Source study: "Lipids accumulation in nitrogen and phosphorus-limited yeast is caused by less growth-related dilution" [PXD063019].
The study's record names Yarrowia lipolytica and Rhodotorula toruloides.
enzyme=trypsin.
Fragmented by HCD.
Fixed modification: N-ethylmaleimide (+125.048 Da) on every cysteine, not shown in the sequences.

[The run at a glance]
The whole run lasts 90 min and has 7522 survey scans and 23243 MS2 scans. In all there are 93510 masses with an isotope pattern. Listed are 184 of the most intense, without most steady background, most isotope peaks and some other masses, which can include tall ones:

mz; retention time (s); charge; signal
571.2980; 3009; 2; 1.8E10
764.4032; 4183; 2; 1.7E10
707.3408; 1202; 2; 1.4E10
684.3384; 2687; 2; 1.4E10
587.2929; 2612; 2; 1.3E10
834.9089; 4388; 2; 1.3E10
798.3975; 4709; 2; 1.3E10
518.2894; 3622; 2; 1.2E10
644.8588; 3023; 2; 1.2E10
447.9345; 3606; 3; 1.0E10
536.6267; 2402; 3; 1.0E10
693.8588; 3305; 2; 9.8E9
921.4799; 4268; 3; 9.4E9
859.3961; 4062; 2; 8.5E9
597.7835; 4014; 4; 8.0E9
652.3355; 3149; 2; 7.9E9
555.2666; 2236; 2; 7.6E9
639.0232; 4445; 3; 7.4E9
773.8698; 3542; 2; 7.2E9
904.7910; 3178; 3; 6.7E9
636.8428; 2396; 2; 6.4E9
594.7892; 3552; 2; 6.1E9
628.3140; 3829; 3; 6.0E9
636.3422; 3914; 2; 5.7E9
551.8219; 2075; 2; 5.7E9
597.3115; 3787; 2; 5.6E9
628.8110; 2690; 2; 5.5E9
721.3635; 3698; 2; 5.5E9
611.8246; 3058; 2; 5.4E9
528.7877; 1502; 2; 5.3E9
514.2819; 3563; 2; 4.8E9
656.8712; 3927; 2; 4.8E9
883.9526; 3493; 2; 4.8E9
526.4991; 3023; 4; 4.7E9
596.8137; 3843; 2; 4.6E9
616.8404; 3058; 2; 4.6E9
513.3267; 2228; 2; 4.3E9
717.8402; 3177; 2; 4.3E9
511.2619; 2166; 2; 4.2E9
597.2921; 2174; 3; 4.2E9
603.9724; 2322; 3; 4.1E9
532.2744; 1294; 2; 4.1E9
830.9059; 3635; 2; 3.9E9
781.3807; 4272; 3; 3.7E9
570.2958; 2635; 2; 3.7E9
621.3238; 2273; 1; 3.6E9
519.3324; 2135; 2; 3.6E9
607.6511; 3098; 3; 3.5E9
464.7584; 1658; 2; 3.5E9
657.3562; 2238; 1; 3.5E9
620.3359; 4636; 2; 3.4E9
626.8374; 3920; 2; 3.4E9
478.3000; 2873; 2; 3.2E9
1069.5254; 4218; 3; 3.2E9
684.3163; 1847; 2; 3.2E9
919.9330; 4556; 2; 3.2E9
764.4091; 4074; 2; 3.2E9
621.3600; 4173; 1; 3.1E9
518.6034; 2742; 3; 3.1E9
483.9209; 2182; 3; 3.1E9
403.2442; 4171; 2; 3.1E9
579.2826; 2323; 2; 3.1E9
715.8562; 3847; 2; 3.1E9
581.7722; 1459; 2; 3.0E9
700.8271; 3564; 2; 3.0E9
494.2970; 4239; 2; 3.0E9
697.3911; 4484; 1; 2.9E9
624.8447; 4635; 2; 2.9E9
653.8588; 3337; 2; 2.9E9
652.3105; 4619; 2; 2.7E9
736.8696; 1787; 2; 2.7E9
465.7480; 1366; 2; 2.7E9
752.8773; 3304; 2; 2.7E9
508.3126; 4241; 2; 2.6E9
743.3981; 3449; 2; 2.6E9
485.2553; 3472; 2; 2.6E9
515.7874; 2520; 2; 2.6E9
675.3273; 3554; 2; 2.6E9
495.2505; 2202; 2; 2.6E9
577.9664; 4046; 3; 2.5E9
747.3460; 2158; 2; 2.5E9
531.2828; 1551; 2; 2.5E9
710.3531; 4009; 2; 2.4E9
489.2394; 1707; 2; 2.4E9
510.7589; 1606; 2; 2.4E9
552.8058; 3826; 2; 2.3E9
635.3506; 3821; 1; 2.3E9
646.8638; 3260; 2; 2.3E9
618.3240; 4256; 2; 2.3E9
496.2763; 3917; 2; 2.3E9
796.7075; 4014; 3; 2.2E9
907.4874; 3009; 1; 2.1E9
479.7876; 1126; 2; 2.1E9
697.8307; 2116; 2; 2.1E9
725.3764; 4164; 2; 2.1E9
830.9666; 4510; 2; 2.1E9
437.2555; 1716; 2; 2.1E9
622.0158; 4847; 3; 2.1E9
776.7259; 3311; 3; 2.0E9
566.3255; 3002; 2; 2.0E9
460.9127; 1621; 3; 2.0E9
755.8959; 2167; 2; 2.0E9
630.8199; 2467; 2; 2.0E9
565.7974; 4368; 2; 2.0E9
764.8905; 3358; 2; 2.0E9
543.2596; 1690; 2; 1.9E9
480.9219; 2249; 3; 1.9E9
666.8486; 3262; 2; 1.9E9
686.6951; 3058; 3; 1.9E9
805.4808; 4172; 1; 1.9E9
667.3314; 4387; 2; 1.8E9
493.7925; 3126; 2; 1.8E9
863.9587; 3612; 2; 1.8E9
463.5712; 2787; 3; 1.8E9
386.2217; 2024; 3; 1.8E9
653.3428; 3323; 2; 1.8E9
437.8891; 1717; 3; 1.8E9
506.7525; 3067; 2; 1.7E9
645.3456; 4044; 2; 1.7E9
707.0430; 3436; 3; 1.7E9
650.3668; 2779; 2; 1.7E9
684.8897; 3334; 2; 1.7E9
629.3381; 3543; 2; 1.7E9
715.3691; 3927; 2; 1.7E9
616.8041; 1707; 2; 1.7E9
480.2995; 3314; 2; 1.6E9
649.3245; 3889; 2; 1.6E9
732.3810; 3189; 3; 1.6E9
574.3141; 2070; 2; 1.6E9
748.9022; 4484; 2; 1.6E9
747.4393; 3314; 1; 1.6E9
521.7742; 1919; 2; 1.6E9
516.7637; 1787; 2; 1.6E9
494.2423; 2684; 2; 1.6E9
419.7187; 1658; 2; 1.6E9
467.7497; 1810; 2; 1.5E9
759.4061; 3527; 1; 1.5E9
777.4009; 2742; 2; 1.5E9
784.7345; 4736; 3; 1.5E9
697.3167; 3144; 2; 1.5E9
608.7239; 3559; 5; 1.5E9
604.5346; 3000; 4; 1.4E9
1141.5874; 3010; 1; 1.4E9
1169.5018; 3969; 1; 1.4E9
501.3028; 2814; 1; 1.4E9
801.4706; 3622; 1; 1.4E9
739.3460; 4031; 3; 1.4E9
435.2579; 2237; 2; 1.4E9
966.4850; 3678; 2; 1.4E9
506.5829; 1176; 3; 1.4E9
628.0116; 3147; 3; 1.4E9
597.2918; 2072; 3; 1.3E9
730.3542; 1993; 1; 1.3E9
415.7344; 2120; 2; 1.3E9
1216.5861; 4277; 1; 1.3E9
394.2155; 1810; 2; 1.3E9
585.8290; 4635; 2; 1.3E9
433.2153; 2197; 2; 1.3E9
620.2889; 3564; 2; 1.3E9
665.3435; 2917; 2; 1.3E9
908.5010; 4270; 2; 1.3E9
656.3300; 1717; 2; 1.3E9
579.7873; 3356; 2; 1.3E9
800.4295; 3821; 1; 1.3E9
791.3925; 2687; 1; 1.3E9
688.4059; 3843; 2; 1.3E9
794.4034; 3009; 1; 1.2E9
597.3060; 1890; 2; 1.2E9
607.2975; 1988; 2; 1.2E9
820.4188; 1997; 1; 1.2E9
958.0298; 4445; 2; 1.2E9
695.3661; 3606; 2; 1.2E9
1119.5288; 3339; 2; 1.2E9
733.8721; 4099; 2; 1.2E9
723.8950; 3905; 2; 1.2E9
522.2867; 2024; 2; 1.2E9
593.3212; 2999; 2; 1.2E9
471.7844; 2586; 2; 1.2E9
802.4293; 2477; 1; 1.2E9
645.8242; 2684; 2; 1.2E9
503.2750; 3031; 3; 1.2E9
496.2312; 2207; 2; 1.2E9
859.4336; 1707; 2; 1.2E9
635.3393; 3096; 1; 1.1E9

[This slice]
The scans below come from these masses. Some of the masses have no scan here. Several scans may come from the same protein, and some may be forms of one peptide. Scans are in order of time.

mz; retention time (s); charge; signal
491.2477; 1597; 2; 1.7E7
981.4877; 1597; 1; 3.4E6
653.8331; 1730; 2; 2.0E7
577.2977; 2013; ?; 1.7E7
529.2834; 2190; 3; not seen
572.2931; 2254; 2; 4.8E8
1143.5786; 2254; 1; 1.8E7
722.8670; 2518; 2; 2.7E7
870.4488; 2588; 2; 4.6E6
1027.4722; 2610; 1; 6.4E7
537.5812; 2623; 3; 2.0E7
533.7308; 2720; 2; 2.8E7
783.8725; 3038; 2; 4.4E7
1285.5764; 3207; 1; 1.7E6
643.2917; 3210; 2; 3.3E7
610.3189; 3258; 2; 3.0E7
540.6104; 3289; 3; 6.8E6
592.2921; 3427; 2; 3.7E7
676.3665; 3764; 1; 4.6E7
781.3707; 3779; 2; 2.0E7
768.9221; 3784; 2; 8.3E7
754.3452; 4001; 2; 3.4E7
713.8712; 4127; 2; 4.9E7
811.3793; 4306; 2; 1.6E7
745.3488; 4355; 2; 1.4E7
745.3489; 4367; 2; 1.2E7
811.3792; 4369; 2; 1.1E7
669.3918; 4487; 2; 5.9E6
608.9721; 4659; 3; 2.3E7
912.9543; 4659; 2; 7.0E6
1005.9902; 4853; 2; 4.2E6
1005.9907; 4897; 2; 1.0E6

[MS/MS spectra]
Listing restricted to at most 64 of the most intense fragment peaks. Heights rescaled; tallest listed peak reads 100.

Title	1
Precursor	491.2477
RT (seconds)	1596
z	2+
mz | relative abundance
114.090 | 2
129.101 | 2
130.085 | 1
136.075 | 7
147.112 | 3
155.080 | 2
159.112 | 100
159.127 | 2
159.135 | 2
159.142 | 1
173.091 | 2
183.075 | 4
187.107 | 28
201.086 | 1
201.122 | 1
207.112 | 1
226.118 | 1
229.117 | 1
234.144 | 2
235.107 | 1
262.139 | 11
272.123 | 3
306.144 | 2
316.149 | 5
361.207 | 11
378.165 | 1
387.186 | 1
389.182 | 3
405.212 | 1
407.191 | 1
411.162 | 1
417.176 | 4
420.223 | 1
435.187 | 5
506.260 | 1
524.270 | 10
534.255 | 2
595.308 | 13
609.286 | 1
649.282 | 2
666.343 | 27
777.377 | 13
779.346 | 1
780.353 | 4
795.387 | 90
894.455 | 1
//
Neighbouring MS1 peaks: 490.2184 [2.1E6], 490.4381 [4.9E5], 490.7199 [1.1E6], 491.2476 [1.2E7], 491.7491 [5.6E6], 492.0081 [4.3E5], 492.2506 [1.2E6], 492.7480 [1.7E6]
Leading candidate: SVEAAYVDK [0.99]
Interpreted peaks: 159.112 a2, 795.387 y7, 187.107 b2, 666.343 y6, 595.308 y5, 777.377 y7-H2O, 262.139 y2, 361.207 y3, 524.270 y4, 136.075 Imm-Y, 435.187 int EAAY, 316.149 b3, 183.075 int EA-H2O, 147.112 y1, 272.123 int EAA, 173.091 int EA-CO, 306.144 int AAY, 129.101 y1-H2O, 201.122 int VE-CO, 229.117 int VE, 235.107 int AY, 506.260 y4-H2O, 201.086 int EA, 387.186 b4, 405.212 int AAYV, 207.112 int AY-CO, 130.085 y1-NH3, 894.455 y8, 378.165 int YVD

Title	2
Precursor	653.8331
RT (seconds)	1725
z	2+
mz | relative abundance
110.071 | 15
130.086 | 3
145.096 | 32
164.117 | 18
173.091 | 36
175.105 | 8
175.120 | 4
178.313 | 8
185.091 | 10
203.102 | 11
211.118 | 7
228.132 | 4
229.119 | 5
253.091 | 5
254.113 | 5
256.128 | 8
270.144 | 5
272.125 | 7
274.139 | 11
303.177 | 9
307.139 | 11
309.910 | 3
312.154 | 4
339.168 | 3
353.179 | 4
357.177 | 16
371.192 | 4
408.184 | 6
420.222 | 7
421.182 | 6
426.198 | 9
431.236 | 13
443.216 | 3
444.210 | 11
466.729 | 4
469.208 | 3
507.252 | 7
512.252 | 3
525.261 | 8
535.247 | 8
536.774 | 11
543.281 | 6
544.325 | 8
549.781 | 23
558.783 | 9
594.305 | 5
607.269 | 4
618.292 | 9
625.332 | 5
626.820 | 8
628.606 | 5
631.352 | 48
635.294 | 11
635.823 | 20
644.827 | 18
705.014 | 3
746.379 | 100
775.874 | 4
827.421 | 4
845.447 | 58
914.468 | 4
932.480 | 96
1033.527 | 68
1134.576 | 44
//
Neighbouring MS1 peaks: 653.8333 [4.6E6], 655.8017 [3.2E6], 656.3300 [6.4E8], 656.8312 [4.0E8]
Leading candidate: TATTSVDSLQQR [0.99]
Interpreted peaks: 746.379 y6, 932.480 y8, 1033.527 y9, 845.447 y7, 631.352 y5, 1134.576 y10, 173.091 b2, 145.096 a2, 644.827 precursor-H2O²⁺, 357.177 b4-H2O, 431.236 y3, 274.139 b3, 203.102 int TT, 444.210 b5-H2O, 185.091 int TT-H2O, 303.177 y2, 558.783 y10-H2O²⁺, 256.128 b3-H2O, 544.325 y4, 543.281 b6-H2O, 594.305 y11-H2O²⁺, 175.120 y1, 914.468 y8-H2O

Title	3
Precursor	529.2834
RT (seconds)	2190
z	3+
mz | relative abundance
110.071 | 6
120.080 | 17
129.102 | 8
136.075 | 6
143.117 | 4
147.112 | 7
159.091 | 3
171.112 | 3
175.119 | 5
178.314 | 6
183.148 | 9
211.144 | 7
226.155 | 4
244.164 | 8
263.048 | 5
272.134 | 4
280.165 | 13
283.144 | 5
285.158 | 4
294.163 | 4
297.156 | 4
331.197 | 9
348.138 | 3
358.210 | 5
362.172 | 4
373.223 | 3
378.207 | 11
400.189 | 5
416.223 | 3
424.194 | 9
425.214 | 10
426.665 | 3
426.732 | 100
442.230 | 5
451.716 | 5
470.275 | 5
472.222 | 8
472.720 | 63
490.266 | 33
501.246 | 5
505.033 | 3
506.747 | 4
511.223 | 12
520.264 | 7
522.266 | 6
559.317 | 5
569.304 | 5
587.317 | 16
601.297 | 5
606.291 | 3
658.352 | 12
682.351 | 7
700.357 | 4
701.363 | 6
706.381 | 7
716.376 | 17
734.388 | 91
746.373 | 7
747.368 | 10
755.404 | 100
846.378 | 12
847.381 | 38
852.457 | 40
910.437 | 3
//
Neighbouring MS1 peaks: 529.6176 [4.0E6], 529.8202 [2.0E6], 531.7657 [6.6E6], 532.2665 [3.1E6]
Leading candidate: KPYTPFPPAQQPSK [0.99]
Interpreted peaks: 755.404 y7, 426.732 y8²⁺, 734.388 b6, 852.457 y8, 490.266 b4, 716.376 b6-H2O, 120.080 Imm-F, 587.317 b5, 658.352 y6, 378.207 y7²⁺, 425.214 int PAQQ, 331.197 y3, 129.102 y1-H2O, 147.112 y1, 136.075 Imm-Y, 522.266 int PPAQQ, 569.304 b5-H2O, 442.230 y4-NH3, 297.156 int PAQ, 226.155 b2, 362.172 int PYT, 294.163 b5²⁺, 285.158 b5-H2O²⁺, 606.291 int PYTPF, 416.223 b7²⁺

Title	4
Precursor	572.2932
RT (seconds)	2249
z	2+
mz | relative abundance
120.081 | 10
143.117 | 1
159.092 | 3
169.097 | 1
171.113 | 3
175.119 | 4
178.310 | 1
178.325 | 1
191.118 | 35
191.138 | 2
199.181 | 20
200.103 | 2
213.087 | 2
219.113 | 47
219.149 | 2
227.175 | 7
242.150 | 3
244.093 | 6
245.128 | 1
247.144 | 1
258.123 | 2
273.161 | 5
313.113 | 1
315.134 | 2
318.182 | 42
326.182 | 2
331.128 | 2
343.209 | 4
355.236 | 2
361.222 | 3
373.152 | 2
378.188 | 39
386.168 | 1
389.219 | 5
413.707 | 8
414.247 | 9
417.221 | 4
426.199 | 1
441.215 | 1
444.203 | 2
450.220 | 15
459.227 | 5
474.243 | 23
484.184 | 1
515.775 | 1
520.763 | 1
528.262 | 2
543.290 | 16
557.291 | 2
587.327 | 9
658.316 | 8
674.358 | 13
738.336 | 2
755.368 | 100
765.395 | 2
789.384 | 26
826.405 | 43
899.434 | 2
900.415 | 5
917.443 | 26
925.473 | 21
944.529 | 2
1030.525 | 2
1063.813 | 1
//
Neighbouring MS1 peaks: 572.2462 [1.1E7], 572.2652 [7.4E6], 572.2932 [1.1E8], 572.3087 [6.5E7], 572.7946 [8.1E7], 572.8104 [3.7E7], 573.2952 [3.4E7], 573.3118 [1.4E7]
Leading candidate: AFVAPDEAPAR [0.99]
Interpreted peaks: 755.368 y7, 219.113 b2, 826.405 y8, 318.182 b3, 378.188 y7²⁺, 191.118 a2, 925.473 y9, 543.290 y5, 120.081 Imm-F, 414.247 y4, 658.316 y6, 413.707 y8²⁺, 389.219 b4, 343.209 y3, 175.119 y1, 171.113 int VA, 361.222 a4, 213.087 int PD, 528.262 y10-NH3²⁺, 738.336 y7-NH3, 326.182 y3-NH3, 219.149 int FV-CO, 169.097 int AP, 143.117 int VA-CO, 247.144 int FV
Probably mixed in: LLQDSLGGNAR [z=2] - 227.175 b2, 355.236 b3, 417.221 y4, 474.243 y5, 557.291 b5, 587.327 y6, 674.358 y7, 789.384 y8, 917.443 y9, 1030.525 y10

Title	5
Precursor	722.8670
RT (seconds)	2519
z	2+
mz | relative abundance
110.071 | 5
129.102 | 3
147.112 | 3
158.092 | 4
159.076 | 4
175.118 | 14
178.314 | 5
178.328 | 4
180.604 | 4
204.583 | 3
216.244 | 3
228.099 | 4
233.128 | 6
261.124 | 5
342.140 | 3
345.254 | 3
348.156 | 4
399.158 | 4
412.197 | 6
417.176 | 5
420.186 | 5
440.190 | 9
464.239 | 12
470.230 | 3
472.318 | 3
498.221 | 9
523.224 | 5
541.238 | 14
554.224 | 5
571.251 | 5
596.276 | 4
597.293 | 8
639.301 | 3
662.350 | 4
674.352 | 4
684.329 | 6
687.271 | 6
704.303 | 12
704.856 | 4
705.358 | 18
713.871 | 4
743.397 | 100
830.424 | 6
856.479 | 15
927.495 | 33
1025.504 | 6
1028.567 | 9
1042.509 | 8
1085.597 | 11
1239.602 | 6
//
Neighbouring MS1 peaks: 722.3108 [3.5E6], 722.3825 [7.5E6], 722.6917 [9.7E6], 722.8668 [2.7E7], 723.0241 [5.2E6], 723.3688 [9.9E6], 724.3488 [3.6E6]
Leading candidate: ASSNGTAIPGEDVVK [0.98]
Interpreted peaks: 743.397 y7, 856.479 y8, 1085.597 y11, 498.221 int PGEDV, 1028.567 y10, 597.293 int PGEDVV, 684.329 b8-H2O, 571.251 b7-H2O, 417.176 b5, 399.158 b5-H2O, 713.871 precursor-H2O²⁺, 228.099 b3-H2O, 159.076 b2, 345.254 y3, 342.140 b4-H2O, 147.112 y1, 129.102 y1-H2O

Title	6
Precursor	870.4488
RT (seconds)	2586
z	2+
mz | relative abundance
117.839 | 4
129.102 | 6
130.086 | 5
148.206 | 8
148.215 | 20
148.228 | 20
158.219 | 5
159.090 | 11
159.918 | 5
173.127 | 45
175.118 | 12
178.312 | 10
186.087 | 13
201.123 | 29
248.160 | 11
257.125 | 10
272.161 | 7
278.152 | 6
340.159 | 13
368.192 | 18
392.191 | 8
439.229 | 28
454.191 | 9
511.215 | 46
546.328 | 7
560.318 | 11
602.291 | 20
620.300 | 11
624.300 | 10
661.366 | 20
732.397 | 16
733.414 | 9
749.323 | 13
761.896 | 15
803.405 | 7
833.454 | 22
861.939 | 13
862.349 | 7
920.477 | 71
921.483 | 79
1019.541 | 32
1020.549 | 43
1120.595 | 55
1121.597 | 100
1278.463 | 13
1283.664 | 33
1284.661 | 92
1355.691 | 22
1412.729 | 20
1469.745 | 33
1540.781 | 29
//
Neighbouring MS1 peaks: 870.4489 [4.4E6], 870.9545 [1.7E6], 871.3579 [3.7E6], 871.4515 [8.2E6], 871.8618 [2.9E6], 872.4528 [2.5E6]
Leading candidate: TVAGGAYTVSTATANTVR [0.99]
Interpreted peaks: 921.483 y9+i, 920.477 y9, 1120.595 y11, 173.127 a2, 1283.664 y12, 1019.541 y10, 201.123 b2, 439.229 b6-H2O, 833.454 y8, 602.291 b7-H2O, 661.366 y6, 368.192 b5-H2O, 732.397 y7, 186.087 int AGG, 861.939 precursor-NH3²⁺, 175.118 y1, 560.318 y5, 620.300 b7, 257.125 int AGGA, 272.161 b3

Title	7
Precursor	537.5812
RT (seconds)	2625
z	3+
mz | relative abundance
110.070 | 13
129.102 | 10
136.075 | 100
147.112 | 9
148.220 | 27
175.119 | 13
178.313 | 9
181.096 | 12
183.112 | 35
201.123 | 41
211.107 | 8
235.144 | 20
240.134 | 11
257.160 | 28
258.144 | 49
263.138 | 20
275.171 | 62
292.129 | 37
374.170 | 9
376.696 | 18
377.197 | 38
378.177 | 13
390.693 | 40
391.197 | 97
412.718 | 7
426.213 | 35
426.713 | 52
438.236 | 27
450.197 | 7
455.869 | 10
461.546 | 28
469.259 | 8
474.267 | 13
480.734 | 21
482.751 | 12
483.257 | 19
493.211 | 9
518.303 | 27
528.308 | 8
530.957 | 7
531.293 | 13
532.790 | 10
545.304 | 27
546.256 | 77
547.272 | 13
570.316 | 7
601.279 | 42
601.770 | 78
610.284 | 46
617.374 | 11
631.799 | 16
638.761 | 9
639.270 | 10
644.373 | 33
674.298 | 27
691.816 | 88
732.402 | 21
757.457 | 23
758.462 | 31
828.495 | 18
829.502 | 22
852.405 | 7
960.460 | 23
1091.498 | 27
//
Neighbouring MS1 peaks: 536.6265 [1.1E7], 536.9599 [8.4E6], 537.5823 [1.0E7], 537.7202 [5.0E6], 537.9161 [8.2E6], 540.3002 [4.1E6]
Leading candidate: EVYQMCDVTNRK [0.99]
Interpreted peaks: 136.075 Imm-Y, 391.197 int VYQ, 691.816 y10²⁺, 601.770 y9-NH3²⁺, 546.256 y8²⁺, 610.284 y9²⁺, 601.279 y9-H2O²⁺, 201.123 a2, 461.546 y10³⁺, 1091.498 y8, 518.303 y4, 960.460 y7, 732.402 y6, 480.734 y7²⁺, 617.374 y5, 129.102 y1-H2O, 147.112 y1, 374.170 b3-H2O, 211.107 b2-H2O
Probably mixed in: ERPYPHAIVAGIER [z=3] - 175.119 y1, 474.267 y4, 545.304 y5, 644.373 y6, 757.457 y7, 828.495 y8

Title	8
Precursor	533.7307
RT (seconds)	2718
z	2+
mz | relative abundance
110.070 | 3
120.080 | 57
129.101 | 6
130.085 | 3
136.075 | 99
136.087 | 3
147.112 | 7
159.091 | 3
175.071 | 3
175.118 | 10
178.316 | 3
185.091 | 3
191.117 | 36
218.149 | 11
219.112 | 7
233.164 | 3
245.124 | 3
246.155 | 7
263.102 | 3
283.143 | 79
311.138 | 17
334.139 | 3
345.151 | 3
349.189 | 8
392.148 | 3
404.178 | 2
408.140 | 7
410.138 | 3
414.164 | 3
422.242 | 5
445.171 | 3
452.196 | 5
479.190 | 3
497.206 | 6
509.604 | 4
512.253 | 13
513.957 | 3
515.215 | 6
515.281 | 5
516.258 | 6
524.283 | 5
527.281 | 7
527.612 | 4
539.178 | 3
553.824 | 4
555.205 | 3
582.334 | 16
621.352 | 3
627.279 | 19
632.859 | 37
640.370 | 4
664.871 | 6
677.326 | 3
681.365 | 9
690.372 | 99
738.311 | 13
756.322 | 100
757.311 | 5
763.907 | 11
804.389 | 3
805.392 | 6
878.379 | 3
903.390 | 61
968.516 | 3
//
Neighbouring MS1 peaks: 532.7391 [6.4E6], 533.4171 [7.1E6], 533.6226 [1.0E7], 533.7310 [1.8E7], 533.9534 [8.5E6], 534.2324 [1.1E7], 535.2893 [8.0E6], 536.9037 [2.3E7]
Leading candidate: YFEDYMAK [0.99]
Interpreted peaks: 756.322 y6, 136.075 Imm-Y, 283.143 a2, 903.390 y7, 120.080 Imm-F, 627.279 y5, 311.138 b2, 512.253 y4, 738.311 y6-H2O, 218.149 y2, 349.189 y3, 408.140 int EDY, 147.112 y1, 129.101 y1-H2O, 452.196 y7²⁺, 130.085 y1-NH3, 555.205 b4, 410.138 int DYM, 539.178 int EDYM

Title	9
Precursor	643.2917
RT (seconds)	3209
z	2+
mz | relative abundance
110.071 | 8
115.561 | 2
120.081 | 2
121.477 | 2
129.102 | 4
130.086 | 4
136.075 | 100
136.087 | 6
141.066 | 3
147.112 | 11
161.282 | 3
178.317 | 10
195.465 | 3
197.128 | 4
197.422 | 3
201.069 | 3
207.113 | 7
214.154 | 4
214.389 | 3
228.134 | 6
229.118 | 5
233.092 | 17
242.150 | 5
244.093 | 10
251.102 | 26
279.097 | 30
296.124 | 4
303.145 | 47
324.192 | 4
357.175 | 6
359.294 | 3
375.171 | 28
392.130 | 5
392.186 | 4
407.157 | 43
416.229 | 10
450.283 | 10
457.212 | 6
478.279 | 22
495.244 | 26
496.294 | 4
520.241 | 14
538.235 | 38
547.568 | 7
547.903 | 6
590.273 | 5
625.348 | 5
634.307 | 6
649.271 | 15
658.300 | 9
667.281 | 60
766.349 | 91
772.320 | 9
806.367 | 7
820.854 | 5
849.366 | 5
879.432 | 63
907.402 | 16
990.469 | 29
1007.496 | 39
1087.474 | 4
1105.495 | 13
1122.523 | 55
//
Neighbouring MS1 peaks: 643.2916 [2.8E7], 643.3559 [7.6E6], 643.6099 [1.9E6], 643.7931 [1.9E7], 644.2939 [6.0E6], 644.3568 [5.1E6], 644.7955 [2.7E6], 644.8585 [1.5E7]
Leading candidate: YDQLVEYCK [0.99]
Interpreted peaks: 136.075 Imm-Y, 766.349 y5, 879.432 y6, 667.281 y4, 1122.523 y8, 407.157 b3, 1007.496 y7, 538.235 y3, 279.097 b2, 990.469 y7-NH3, 375.171 y2, 251.102 a2, 495.244 y7-H2O²⁺, 649.271 y4-H2O, 520.241 b4, 1105.495 y8-NH3, 147.112 y1, 244.093 int DQ, 229.118 int VE, 392.130 int YC, 242.150 int QL, 130.086 y1-NH3, 129.102 y1-H2O, 392.186 int VEY

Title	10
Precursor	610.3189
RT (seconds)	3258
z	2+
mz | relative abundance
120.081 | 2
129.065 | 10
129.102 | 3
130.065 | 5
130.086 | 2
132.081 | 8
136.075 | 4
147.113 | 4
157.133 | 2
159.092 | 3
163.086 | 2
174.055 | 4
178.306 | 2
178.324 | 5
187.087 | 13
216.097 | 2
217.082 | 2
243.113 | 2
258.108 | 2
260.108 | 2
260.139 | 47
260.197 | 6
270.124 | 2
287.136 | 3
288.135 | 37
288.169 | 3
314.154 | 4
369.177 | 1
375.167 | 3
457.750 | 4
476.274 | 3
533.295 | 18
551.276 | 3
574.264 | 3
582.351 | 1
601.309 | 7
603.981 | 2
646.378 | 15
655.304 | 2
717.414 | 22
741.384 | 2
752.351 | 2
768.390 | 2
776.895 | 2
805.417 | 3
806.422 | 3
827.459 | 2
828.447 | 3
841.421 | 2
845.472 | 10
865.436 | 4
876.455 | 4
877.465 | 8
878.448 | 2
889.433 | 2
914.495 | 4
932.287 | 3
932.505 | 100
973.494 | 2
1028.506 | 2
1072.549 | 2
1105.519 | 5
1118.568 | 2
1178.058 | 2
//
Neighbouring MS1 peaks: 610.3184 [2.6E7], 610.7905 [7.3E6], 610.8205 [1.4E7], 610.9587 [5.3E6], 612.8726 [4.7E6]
Leading candidate: TWSQALGSELK [0.99]
Interpreted peaks: 932.505 y9, 260.139 a2, 288.135 b2, 717.414 y7, 533.295 y5, 646.378 y6, 845.472 y8, 601.309 precursor-H2O²⁺, 260.197 y2, 147.113 y1, 457.750 y9-H2O²⁺, 914.495 y9-H2O, 828.447 y8-NH3, 159.092 Imm-W, 129.102 y1-H2O, 476.274 y4, 375.167 b3, 574.264 b5, 287.136 int SQA, 827.459 y8-H2O, 130.086 y1-NH3, 270.124 b2-H2O, 216.097 int SQ, 217.082 int SE

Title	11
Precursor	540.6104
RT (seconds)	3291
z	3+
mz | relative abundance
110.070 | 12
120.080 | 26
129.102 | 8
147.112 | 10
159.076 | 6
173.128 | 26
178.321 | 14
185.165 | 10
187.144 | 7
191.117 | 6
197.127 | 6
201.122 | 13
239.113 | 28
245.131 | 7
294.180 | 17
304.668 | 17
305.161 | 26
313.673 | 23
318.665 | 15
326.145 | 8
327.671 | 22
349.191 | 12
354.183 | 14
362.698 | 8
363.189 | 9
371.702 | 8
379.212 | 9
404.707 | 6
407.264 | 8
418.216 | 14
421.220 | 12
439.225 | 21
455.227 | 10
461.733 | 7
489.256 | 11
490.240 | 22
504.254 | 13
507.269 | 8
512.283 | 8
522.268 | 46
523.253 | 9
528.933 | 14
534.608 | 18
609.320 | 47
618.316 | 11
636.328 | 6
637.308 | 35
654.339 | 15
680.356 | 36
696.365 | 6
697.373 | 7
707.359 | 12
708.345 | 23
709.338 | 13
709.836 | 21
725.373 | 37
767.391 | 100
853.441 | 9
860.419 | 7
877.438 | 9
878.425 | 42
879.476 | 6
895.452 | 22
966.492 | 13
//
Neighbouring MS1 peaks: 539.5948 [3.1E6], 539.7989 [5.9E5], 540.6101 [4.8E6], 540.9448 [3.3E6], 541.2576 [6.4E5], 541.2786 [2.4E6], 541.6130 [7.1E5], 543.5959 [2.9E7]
Leading candidate: QIHQFAQSASDLFK [0.99]
Interpreted peaks: 767.391 y7, 609.320 y5, 878.425 y8-NH3, 725.373 b6, 680.356 y6, 637.308 b5-NH3, 305.161 y5²⁺, 120.080 Imm-F, 708.345 b6-NH3, 327.671 b5²⁺, 895.452 y8, 490.240 b4-NH3, 439.225 y8-H2O²⁺, 534.608 precursor-H2O³⁺, 294.180 y2, 318.665 b5-H2O²⁺, 654.339 b5, 418.216 b7-H2O²⁺, 354.183 b6-H2O²⁺, 966.492 y9, 110.070 Imm-H, 707.359 b6-H2O, 489.256 b4-H2O, 147.112 y1, 853.441 b7, 877.438 y8-H2O, 363.189 b6²⁺, 379.212 b3, 507.269 b4, 407.264 y3, 129.102 y1-H2O, 461.733 b8-H2O²⁺, 697.373 a6, 245.131 b4-H2O²⁺, 159.076 int SA, 636.328 b5-H2O

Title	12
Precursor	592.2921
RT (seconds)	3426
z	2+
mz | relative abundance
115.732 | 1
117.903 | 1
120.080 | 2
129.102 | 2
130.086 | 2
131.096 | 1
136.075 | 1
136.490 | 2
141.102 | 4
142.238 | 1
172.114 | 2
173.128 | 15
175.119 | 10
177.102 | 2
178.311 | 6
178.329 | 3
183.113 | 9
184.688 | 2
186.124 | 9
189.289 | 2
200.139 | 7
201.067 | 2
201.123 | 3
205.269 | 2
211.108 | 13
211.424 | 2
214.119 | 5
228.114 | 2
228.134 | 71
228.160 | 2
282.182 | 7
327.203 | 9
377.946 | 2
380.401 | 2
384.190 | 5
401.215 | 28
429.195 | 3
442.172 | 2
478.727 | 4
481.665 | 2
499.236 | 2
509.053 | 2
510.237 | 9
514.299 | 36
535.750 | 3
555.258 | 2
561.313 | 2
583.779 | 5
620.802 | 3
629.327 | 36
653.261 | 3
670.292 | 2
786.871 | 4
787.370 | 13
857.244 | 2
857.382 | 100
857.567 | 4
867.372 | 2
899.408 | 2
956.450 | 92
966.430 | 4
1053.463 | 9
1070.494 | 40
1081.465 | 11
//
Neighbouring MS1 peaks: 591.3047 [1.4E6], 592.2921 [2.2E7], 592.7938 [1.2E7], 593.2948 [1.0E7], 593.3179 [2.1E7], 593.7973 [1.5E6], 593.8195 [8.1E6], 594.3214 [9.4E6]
Leading candidate: INVCDLPER [0.99]
Interpreted peaks: 857.382 y6, 956.450 y7, 228.134 b2, 1070.494 y8, 514.299 y4, 629.327 y5, 401.215 y3, 211.108 b2-NH3, 175.119 y1, 1053.463 y8-NH3, 327.203 b3, 186.124 int NV-CO, 200.139 a2, 583.779 precursor-NH3²⁺, 214.119 int NV, 384.190 y3-NH3, 478.727 y7²⁺, 535.750 y8²⁺, 653.261 b5-NH3, 429.195 y6²⁺, 555.258 b4, 670.292 b5

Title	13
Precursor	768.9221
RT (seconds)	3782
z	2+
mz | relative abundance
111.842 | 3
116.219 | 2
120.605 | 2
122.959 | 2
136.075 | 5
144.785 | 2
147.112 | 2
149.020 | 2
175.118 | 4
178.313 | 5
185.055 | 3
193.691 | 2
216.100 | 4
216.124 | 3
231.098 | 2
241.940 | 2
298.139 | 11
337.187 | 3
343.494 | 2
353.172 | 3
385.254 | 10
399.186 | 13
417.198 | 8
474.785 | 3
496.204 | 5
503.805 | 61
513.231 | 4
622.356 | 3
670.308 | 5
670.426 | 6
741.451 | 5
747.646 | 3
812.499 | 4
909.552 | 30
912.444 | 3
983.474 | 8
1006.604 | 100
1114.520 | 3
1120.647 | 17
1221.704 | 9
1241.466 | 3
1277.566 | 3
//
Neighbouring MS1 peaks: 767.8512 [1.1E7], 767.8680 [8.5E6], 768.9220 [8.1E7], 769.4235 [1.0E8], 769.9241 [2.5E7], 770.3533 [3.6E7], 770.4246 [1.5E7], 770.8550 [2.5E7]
Leading candidate: DSITNPPAATALPIR [0.99]
Interpreted peaks: 1006.604 y10, 503.805 y10²⁺, 909.552 y9, 1120.647 y11, 399.186 b4-H2O, 298.139 b3-H2O, 385.254 y3, 1221.704 y12, 417.198 b4, 670.426 y6, 175.118 y1, 812.499 y8, 513.231 b5-H2O, 337.187 int PPAA, 185.055 b2-H2O

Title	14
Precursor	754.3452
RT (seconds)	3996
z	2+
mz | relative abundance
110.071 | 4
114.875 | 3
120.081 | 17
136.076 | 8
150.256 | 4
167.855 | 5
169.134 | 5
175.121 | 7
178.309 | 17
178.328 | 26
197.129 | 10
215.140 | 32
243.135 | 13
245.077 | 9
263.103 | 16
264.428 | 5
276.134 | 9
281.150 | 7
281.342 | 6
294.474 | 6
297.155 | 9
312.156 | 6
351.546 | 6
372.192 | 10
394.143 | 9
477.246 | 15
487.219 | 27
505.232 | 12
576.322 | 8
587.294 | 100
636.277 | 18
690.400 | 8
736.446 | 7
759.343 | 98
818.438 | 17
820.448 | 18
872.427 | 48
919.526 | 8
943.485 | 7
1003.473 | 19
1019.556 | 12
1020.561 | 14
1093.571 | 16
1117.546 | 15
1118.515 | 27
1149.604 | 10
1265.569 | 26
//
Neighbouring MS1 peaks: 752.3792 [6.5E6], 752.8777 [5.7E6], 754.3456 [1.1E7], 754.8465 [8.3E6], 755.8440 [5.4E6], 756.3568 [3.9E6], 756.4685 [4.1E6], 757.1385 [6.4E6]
Leading candidate: EIFDMIGDPNNSR [0.99]
Interpreted peaks: 587.294 y5, 759.343 y7, 872.427 y8, 215.140 a2, 487.219 b4-H2O, 1118.515 y10, 1265.569 y11, 1003.473 y9, 636.277 b5, 120.081 Imm-F, 263.103 int FD, 243.135 b2, 505.232 b4, 372.192 b3-H2O, 394.143 int FDM, 175.121 y1

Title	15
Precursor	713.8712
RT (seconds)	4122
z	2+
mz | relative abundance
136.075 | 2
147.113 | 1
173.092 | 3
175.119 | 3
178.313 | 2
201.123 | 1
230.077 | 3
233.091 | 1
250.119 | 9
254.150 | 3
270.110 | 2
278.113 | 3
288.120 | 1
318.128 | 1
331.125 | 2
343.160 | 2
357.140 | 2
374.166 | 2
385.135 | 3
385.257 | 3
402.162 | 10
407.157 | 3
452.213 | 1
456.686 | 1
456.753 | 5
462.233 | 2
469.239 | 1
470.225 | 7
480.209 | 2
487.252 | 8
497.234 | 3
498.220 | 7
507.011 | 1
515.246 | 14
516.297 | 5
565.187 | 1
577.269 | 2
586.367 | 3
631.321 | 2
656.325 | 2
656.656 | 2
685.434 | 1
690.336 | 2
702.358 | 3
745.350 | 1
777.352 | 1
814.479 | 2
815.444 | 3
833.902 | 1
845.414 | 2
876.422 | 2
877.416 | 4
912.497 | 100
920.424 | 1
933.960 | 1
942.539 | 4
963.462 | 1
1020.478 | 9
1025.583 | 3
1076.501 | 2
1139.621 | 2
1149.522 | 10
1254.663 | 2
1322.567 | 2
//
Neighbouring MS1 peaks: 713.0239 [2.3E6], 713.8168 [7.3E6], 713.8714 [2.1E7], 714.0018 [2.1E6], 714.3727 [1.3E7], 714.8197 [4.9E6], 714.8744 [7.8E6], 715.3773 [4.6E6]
Leading candidate: ATDNIPLADMPLR [0.99]
Interpreted peaks: 912.497 y8, 515.246 b5, 402.162 b4, 487.252 a5, 498.220 b5-NH3, 516.297 y4, 456.753 y8²⁺, 702.358 y6, 815.444 y7, 1025.583 y9, 230.077 int DN, 173.092 b2, 385.257 y3, 385.135 b4-NH3, 175.119 y1, 497.234 b5-H2O, 631.321 y5, 1139.621 y10, 374.166 a4, 270.110 b3-H2O, 331.125 int TDN, 343.160 int DNI, 1254.663 y11, 288.120 b3
Probably mixed in: NYEGSWLDWEK [z=2] - 147.113 y1, 278.113 b2, 407.157 b3, 462.233 y3, 876.422 y6, 963.462 y7, 1020.478 y8, 1149.522 y9

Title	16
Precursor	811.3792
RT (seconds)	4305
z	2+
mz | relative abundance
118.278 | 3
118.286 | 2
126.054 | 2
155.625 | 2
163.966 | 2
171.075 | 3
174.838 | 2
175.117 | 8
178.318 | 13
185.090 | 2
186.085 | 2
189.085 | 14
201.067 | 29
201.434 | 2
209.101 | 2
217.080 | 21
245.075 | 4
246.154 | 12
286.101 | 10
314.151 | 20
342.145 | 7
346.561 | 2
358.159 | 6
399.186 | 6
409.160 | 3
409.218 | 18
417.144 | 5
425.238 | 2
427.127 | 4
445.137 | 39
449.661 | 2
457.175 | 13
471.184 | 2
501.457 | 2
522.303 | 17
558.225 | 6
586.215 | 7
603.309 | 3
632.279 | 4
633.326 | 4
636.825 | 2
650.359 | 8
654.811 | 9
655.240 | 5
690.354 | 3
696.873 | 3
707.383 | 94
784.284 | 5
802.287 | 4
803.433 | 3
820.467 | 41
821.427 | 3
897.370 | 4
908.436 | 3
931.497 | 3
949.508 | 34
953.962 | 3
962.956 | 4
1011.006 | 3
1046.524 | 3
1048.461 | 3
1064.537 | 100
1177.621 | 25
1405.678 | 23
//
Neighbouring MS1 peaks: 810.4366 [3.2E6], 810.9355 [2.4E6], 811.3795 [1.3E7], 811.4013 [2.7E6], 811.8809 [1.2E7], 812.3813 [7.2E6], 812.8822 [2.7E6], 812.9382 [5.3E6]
Leading candidate: SECIDELGQLYAR [0.99]
Interpreted peaks: 1064.537 y9, 707.383 y6, 820.467 y7, 445.137 b3, 949.508 y8, 1177.621 y10, 1405.678 y11, 217.080 b2, 314.151 int CI-CO, 409.218 y3, 522.303 y4, 189.085 a2, 457.175 int CID, 246.154 y2, 175.117 y1, 650.359 y5, 586.215 int ECID, 342.145 int CI, 558.225 b4, 358.159 int IDE, 417.144 a3, 655.240 b5-H2O, 784.284 b6-H2O, 427.127 b3-H2O, 897.370 b7-H2O, 245.075 int DE, 802.287 b6, 633.326 y5-NH3, 1046.524 y9-H2O, 931.497 y8-H2O, 803.433 y7-NH3, 690.354 y6-NH3, 186.085 int GQ

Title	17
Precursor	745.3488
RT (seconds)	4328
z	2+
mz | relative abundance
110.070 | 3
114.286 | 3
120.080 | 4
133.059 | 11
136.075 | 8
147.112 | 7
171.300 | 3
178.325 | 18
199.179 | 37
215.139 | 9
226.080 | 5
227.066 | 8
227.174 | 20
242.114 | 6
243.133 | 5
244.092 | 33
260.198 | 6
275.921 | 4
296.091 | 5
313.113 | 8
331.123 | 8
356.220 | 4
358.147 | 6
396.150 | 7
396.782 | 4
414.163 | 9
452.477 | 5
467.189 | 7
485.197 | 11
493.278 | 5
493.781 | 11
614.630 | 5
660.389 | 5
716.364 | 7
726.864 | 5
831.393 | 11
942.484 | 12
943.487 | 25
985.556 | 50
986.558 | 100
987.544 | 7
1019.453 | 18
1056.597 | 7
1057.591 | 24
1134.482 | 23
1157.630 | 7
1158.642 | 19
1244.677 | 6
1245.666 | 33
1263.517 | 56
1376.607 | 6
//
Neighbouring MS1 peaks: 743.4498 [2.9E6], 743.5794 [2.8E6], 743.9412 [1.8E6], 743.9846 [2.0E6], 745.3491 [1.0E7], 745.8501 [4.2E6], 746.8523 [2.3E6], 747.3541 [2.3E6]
Leading candidate: ILEDGMDCDIIK [0.99]
Interpreted peaks: 1263.517 y10, 199.179 a2, 1134.482 y9, 227.174 b2, 1019.453 y8, 831.393 y6, 147.112 y1, 716.364 y5, 1376.607 y11, 260.198 y2, 356.220 b3

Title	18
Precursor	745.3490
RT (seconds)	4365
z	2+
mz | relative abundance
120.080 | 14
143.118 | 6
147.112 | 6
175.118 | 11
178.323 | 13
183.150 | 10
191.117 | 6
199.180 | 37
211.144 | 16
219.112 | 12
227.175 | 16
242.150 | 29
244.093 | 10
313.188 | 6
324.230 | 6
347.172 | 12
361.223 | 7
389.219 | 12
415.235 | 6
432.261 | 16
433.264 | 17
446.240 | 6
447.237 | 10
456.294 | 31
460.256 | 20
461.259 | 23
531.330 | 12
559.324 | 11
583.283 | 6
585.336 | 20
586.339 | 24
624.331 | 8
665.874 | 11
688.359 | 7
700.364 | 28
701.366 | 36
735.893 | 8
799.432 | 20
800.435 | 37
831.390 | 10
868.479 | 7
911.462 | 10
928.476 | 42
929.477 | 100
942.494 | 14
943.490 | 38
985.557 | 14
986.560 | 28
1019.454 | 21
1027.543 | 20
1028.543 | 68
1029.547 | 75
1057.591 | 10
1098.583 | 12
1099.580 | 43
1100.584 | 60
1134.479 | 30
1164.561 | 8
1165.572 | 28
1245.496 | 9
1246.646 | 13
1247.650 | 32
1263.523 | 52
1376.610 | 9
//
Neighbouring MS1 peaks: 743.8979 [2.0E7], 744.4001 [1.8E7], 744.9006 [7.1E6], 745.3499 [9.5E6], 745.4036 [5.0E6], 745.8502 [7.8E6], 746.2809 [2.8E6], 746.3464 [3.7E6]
The same precursor as scan 17. Recurring here: scan 17's b2, y1, y6, y8, y9, y10 and y11.
Leading candidate: ILEDGMDCDIIK [0.90]
Interpreted peaks: 1263.523 y10, 199.180 a2, 1134.479 y9, 1019.454 y8, 227.175 b2, 831.390 y6, 1376.610 y11, 147.112 y1

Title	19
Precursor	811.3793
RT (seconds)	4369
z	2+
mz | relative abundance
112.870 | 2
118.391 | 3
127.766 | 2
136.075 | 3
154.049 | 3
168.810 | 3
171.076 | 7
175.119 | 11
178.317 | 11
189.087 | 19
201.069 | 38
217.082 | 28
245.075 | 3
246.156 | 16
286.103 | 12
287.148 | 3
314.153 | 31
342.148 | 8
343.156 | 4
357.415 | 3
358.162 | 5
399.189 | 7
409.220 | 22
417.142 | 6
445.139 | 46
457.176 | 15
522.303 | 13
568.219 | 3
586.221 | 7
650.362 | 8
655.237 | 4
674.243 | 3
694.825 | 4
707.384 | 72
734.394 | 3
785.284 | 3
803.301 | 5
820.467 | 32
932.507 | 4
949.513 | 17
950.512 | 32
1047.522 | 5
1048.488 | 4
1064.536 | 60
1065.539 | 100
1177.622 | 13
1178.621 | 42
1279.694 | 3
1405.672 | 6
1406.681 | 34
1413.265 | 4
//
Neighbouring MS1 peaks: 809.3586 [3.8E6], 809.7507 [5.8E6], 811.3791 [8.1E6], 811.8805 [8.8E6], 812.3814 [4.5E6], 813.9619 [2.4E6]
Same precursor as scan 16. Shared peaks include scan 16's y4, y5, y6, y7, y8, y9, y10 and y11.
Leading candidate: SECIDELGQLYAR [0.99]
Interpreted peaks: 707.384 y6, 1064.536 y9, 445.139 b3, 820.467 y7, 314.153 int CI-CO, 217.082 b2, 409.220 y3, 189.087 a2, 949.513 y8, 246.156 y2, 457.176 int CID, 1177.622 y10, 522.303 y4, 175.119 y1, 650.362 y5, 342.148 int CI, 586.221 int ECID, 417.142 a3, 1405.672 y11, 358.162 int IDE, 655.237 b5-H2O, 694.825 y11-NH3²⁺, 245.075 int DE, 136.075 Imm-Y

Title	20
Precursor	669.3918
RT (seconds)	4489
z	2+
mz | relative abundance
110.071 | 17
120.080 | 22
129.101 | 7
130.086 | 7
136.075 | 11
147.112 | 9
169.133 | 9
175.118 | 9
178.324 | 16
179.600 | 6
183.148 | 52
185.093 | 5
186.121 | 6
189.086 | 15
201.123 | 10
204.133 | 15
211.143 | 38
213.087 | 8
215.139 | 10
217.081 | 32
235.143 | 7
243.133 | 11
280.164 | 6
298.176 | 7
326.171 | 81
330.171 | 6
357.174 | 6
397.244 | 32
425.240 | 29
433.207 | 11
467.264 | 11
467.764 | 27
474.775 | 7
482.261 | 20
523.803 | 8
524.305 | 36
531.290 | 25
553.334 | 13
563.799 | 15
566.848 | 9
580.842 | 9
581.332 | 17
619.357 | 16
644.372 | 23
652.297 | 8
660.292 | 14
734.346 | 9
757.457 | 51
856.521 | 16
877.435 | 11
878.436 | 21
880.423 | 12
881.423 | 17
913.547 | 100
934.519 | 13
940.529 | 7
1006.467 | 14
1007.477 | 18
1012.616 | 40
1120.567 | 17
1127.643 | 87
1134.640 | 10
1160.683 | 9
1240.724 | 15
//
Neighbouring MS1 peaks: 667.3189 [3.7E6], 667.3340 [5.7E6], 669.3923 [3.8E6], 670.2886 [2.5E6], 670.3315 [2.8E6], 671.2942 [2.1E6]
Leading candidate: PLDVGVLINNVGK [0.99]
Interpreted peaks: 913.547 y9, 1127.643 y11, 326.171 b3, 183.148 a2, 757.457 y7, 1012.616 y10, 211.143 b2, 397.244 a4, 425.240 b4, 531.290 y5, 644.372 y6, 482.261 b5, 581.332 b6, 856.521 y8, 204.133 y2, 1240.724 y12, 553.334 a6, 1134.640 b11, 147.112 y1, 298.176 a3, 129.101 y1-H2O, 130.086 y1-NH3

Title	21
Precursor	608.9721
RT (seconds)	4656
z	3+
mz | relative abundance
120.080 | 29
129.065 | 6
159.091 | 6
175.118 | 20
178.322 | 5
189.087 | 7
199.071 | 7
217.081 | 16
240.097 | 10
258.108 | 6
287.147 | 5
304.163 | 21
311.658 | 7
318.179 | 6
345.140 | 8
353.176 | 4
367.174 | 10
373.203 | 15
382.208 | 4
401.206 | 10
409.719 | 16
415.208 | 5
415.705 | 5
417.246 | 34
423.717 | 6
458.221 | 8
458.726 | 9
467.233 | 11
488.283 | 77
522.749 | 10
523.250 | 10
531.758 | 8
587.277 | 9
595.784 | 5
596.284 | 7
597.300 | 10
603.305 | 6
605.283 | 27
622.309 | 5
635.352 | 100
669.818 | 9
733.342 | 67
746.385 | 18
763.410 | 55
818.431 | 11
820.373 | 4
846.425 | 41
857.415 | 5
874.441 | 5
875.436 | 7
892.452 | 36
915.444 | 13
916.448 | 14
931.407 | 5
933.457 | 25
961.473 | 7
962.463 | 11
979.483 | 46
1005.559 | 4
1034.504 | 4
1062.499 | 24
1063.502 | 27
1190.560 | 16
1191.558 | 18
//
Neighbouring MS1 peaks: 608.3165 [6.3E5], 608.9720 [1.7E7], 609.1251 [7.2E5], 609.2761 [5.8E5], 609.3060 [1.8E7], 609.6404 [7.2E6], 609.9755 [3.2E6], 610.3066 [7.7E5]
Leading candidate: FRWDQLSEQFALER [0.99]
Interpreted peaks: 635.352 y5, 488.283 y4, 733.342 b5, 763.410 y6, 979.483 y8, 846.425 b6, 892.452 y7, 417.246 y3, 120.080 Imm-F, 605.283 b4, 1063.502 b8+i, 933.457 b7, 1062.499 b8, 304.163 y2, 175.118 y1, 746.385 y6-NH3, 1191.558 b9+i, 1190.560 b9, 217.081 int SE, 373.203 y6-H2O²⁺, 916.448 b7-H2O+i, 915.444 b7-H2O, 962.463 y8-NH3, 467.233 b7²⁺, 818.431 a6, 240.097 int EQ-H2O, 367.174 b5²⁺, 523.250 b8-H2O²⁺+i, 522.749 b8-H2O²⁺, 587.277 b4-H2O, 345.140 int SEQ, 531.758 b8²⁺, 596.284 b9²⁺+i, 199.071 int SE-H2O, 189.087 int SE-CO, 961.473 y8-H2O, 423.717 b6²⁺, 159.091 Imm-W, 258.108 int EQ, 318.179 y5²⁺, 874.441 y7-H2O, 595.784 b9²⁺, 287.147 b2-NH3, 415.208 b6-NH3²⁺, 382.208 y6²⁺, 1034.504 a8

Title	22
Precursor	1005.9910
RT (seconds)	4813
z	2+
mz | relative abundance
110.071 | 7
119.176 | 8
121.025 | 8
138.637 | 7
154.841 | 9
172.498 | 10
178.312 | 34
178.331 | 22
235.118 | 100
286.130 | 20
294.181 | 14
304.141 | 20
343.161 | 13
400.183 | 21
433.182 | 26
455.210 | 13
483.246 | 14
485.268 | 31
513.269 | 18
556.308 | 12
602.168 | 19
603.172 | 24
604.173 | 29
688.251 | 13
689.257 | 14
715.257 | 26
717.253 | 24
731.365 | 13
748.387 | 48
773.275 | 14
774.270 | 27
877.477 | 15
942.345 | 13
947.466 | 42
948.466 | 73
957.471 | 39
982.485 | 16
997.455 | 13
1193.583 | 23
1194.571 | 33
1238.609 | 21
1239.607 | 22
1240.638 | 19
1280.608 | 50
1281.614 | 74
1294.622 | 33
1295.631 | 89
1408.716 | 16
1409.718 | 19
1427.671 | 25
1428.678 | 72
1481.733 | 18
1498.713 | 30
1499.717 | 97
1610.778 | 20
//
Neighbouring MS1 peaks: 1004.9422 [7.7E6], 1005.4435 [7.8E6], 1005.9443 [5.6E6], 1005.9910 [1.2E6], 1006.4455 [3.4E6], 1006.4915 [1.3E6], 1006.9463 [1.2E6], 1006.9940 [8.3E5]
Leading candidate: LGGDGIAFSSDDAEFVIAAR [0.90]
Interpreted peaks: 1281.614 y12+i, 1280.608 y12, 485.268 a6, 1498.713 y14, 1427.671 y13, 1193.583 y11, 400.183 b5, 513.269 b6, 731.365 b8, 343.161 b4

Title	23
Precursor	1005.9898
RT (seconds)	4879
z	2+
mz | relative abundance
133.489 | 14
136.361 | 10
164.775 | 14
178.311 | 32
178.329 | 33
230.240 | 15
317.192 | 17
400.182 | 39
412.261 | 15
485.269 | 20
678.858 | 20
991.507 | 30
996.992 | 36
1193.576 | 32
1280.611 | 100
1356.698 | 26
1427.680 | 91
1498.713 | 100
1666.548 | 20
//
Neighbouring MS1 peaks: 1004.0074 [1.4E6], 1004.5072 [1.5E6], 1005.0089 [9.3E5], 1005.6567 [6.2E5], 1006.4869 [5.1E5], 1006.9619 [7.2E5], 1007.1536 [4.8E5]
Same precursor as scan 22. Recurring here: that scan's b5, y11, y12, y13 and y14.
Leading candidate: LGGDGIAFSSDDAEFVIAAR [0.90]
Interpreted peaks: 1280.611 y12, 1498.713 y14, 1427.680 y13, 400.182 b5, 996.992 precursor-H2O²⁺, 1193.576 y11, 317.192 y3

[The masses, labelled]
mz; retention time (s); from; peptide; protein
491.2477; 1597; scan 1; SVEAAYVDK; Prephenate dehydrogenase (A0A2T0A626)
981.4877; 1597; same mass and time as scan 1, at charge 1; SVEAAYVDK; Prephenate dehydrogenase (A0A2T0A626)
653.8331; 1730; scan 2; TATTSVDSLQQR; Serine/threonine-protein kinase (A0A0K3C6A6)
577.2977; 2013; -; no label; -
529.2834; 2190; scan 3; KPYTPFPPAQQPSK; KRR1 small subunit processome component (A0A0K3CC05)
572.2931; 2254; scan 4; AFVAPDEAPAR; KRR1 small subunit processome component (A0A0K3CC05)
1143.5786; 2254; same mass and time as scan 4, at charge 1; AFVAPDEAPAR; KRR1 small subunit processome component (A0A0K3CC05)
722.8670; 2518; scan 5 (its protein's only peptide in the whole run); ASSNGTAIPGEDVVK; PIN domain-containing protein (A0A0K3CGD3) (rests on one peptide)
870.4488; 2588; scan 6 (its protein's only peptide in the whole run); TVAGGAYTVSTATANTVR; 60S ribosomal protein L43 (A0A1D8NL84) (rests on one peptide)
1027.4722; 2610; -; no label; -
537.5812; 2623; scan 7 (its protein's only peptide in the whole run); EVYQMCDVTNRK; BY PROTMAP: gi|472588366|gb|EMS25838.1| ABC transporter [Rhodosporidium toruloides NP11] gi|647396157|emb|CDR38180.1| RHTO0S03e05226g1_1 [Rhodosporidium toruloides] (A0A0K3CCD0) (rests on one peptide)
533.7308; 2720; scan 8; YFEDYMAK; Serine/threonine-protein kinase (A0A0K3C6A6)
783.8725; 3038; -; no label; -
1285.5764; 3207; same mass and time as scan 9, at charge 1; YDQLVEYCK; Prephenate dehydrogenase (A0A2T0A626)
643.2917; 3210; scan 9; YDQLVEYCK; Prephenate dehydrogenase (A0A2T0A626)
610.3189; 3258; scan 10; TWSQALGSELK; Very-long-chain 3-oxoacyl-CoA reductase (A0A2T0A433)
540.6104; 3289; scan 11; QIHQFAQSASDLFK; Prephenate dehydrogenase (A0A2T0A626)
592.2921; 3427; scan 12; INVCDLPER; Prephenate dehydrogenase (A0A2T0A626)
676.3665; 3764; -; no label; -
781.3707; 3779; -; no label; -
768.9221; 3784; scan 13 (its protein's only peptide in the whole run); DSITNPPAATALPIR; DUF1776-domain containing protein (A0A0K3CL31) (rests on one peptide)
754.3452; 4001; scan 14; EIFDMIGDPNNSR; Microtubule associated protein (A0A2T0A7T6)
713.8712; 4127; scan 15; ATDNIPLADMPLR; Microtubule associated protein (A0A2T0A7T6)
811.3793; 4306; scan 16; SECIDELGQLYAR; Microtubule associated protein (A0A2T0A7T6)
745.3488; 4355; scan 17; ILEDGMDCDIIK; KRR1 small subunit processome component (A0A0K3CC05)
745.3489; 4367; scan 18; ILEDGMDCDIIK; KRR1 small subunit processome component (A0A0K3CC05)
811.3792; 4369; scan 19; SECIDELGQLYAR; Microtubule associated protein (A0A2T0A7T6)
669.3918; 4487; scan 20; PLDVGVLINNVGK; Very-long-chain 3-oxoacyl-CoA reductase (A0A2T0A433)
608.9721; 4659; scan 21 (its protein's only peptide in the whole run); FRWDQLSEQFALER; 18S rRNA factor 2 (A0A0K3CDZ2) (rests on one peptide)
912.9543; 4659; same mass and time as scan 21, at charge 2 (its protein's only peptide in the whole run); FRWDQLSEQFALER; 18S rRNA factor 2 (A0A0K3CDZ2) (rests on one peptide)
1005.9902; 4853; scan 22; LGGDGIAFSSDDAEFVIAAR; Prephenate dehydrogenase (A0A2T0A626)
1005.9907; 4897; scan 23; LGGDGIAFSSDDAEFVIAAR; Prephenate dehydrogenase (A0A2T0A626)

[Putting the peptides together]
- Scans 1, 9, 11, 12, 22 and 23: 5 peptides of Prephenate dehydrogenase (AAT19DRAFT_16225, A0A2T0A626). These scans cover residues 37-54, 99-107, 269-282 and 402-421 of its 463 residues.
- Scans 2 and 8: 2 peptides of Serine/threonine-protein kinase (FGENESH: predicted gene_2.244, A0A0K3C6A6). These scans cover residues 578-589 and 779-786 of its 927 residues.
- Scans 3, 4, 17 and 18: 3 peptides of KRR1 small subunit processome component (FGENESH: predicted gene_1.542, A0A0K3CC05). These scans cover residues 152-163, 308-321 and 364-374 of its 394 residues.
- Scans 10 and 20: 2 peptides of Very-long-chain 3-oxoacyl-CoA reductase (AAT19DRAFT_16695, A0A2T0A433). These scans cover residues 145-157 and 230-240 of its 347 residues.
- Scans 14, 15, 16 and 19: 3 peptides of Microtubule associated protein (AAT19DRAFT_15659, A0A2T0A7T6). These scans cover residues 1858-1870, 2273-2285 and 2396-2408 of its 2527 residues.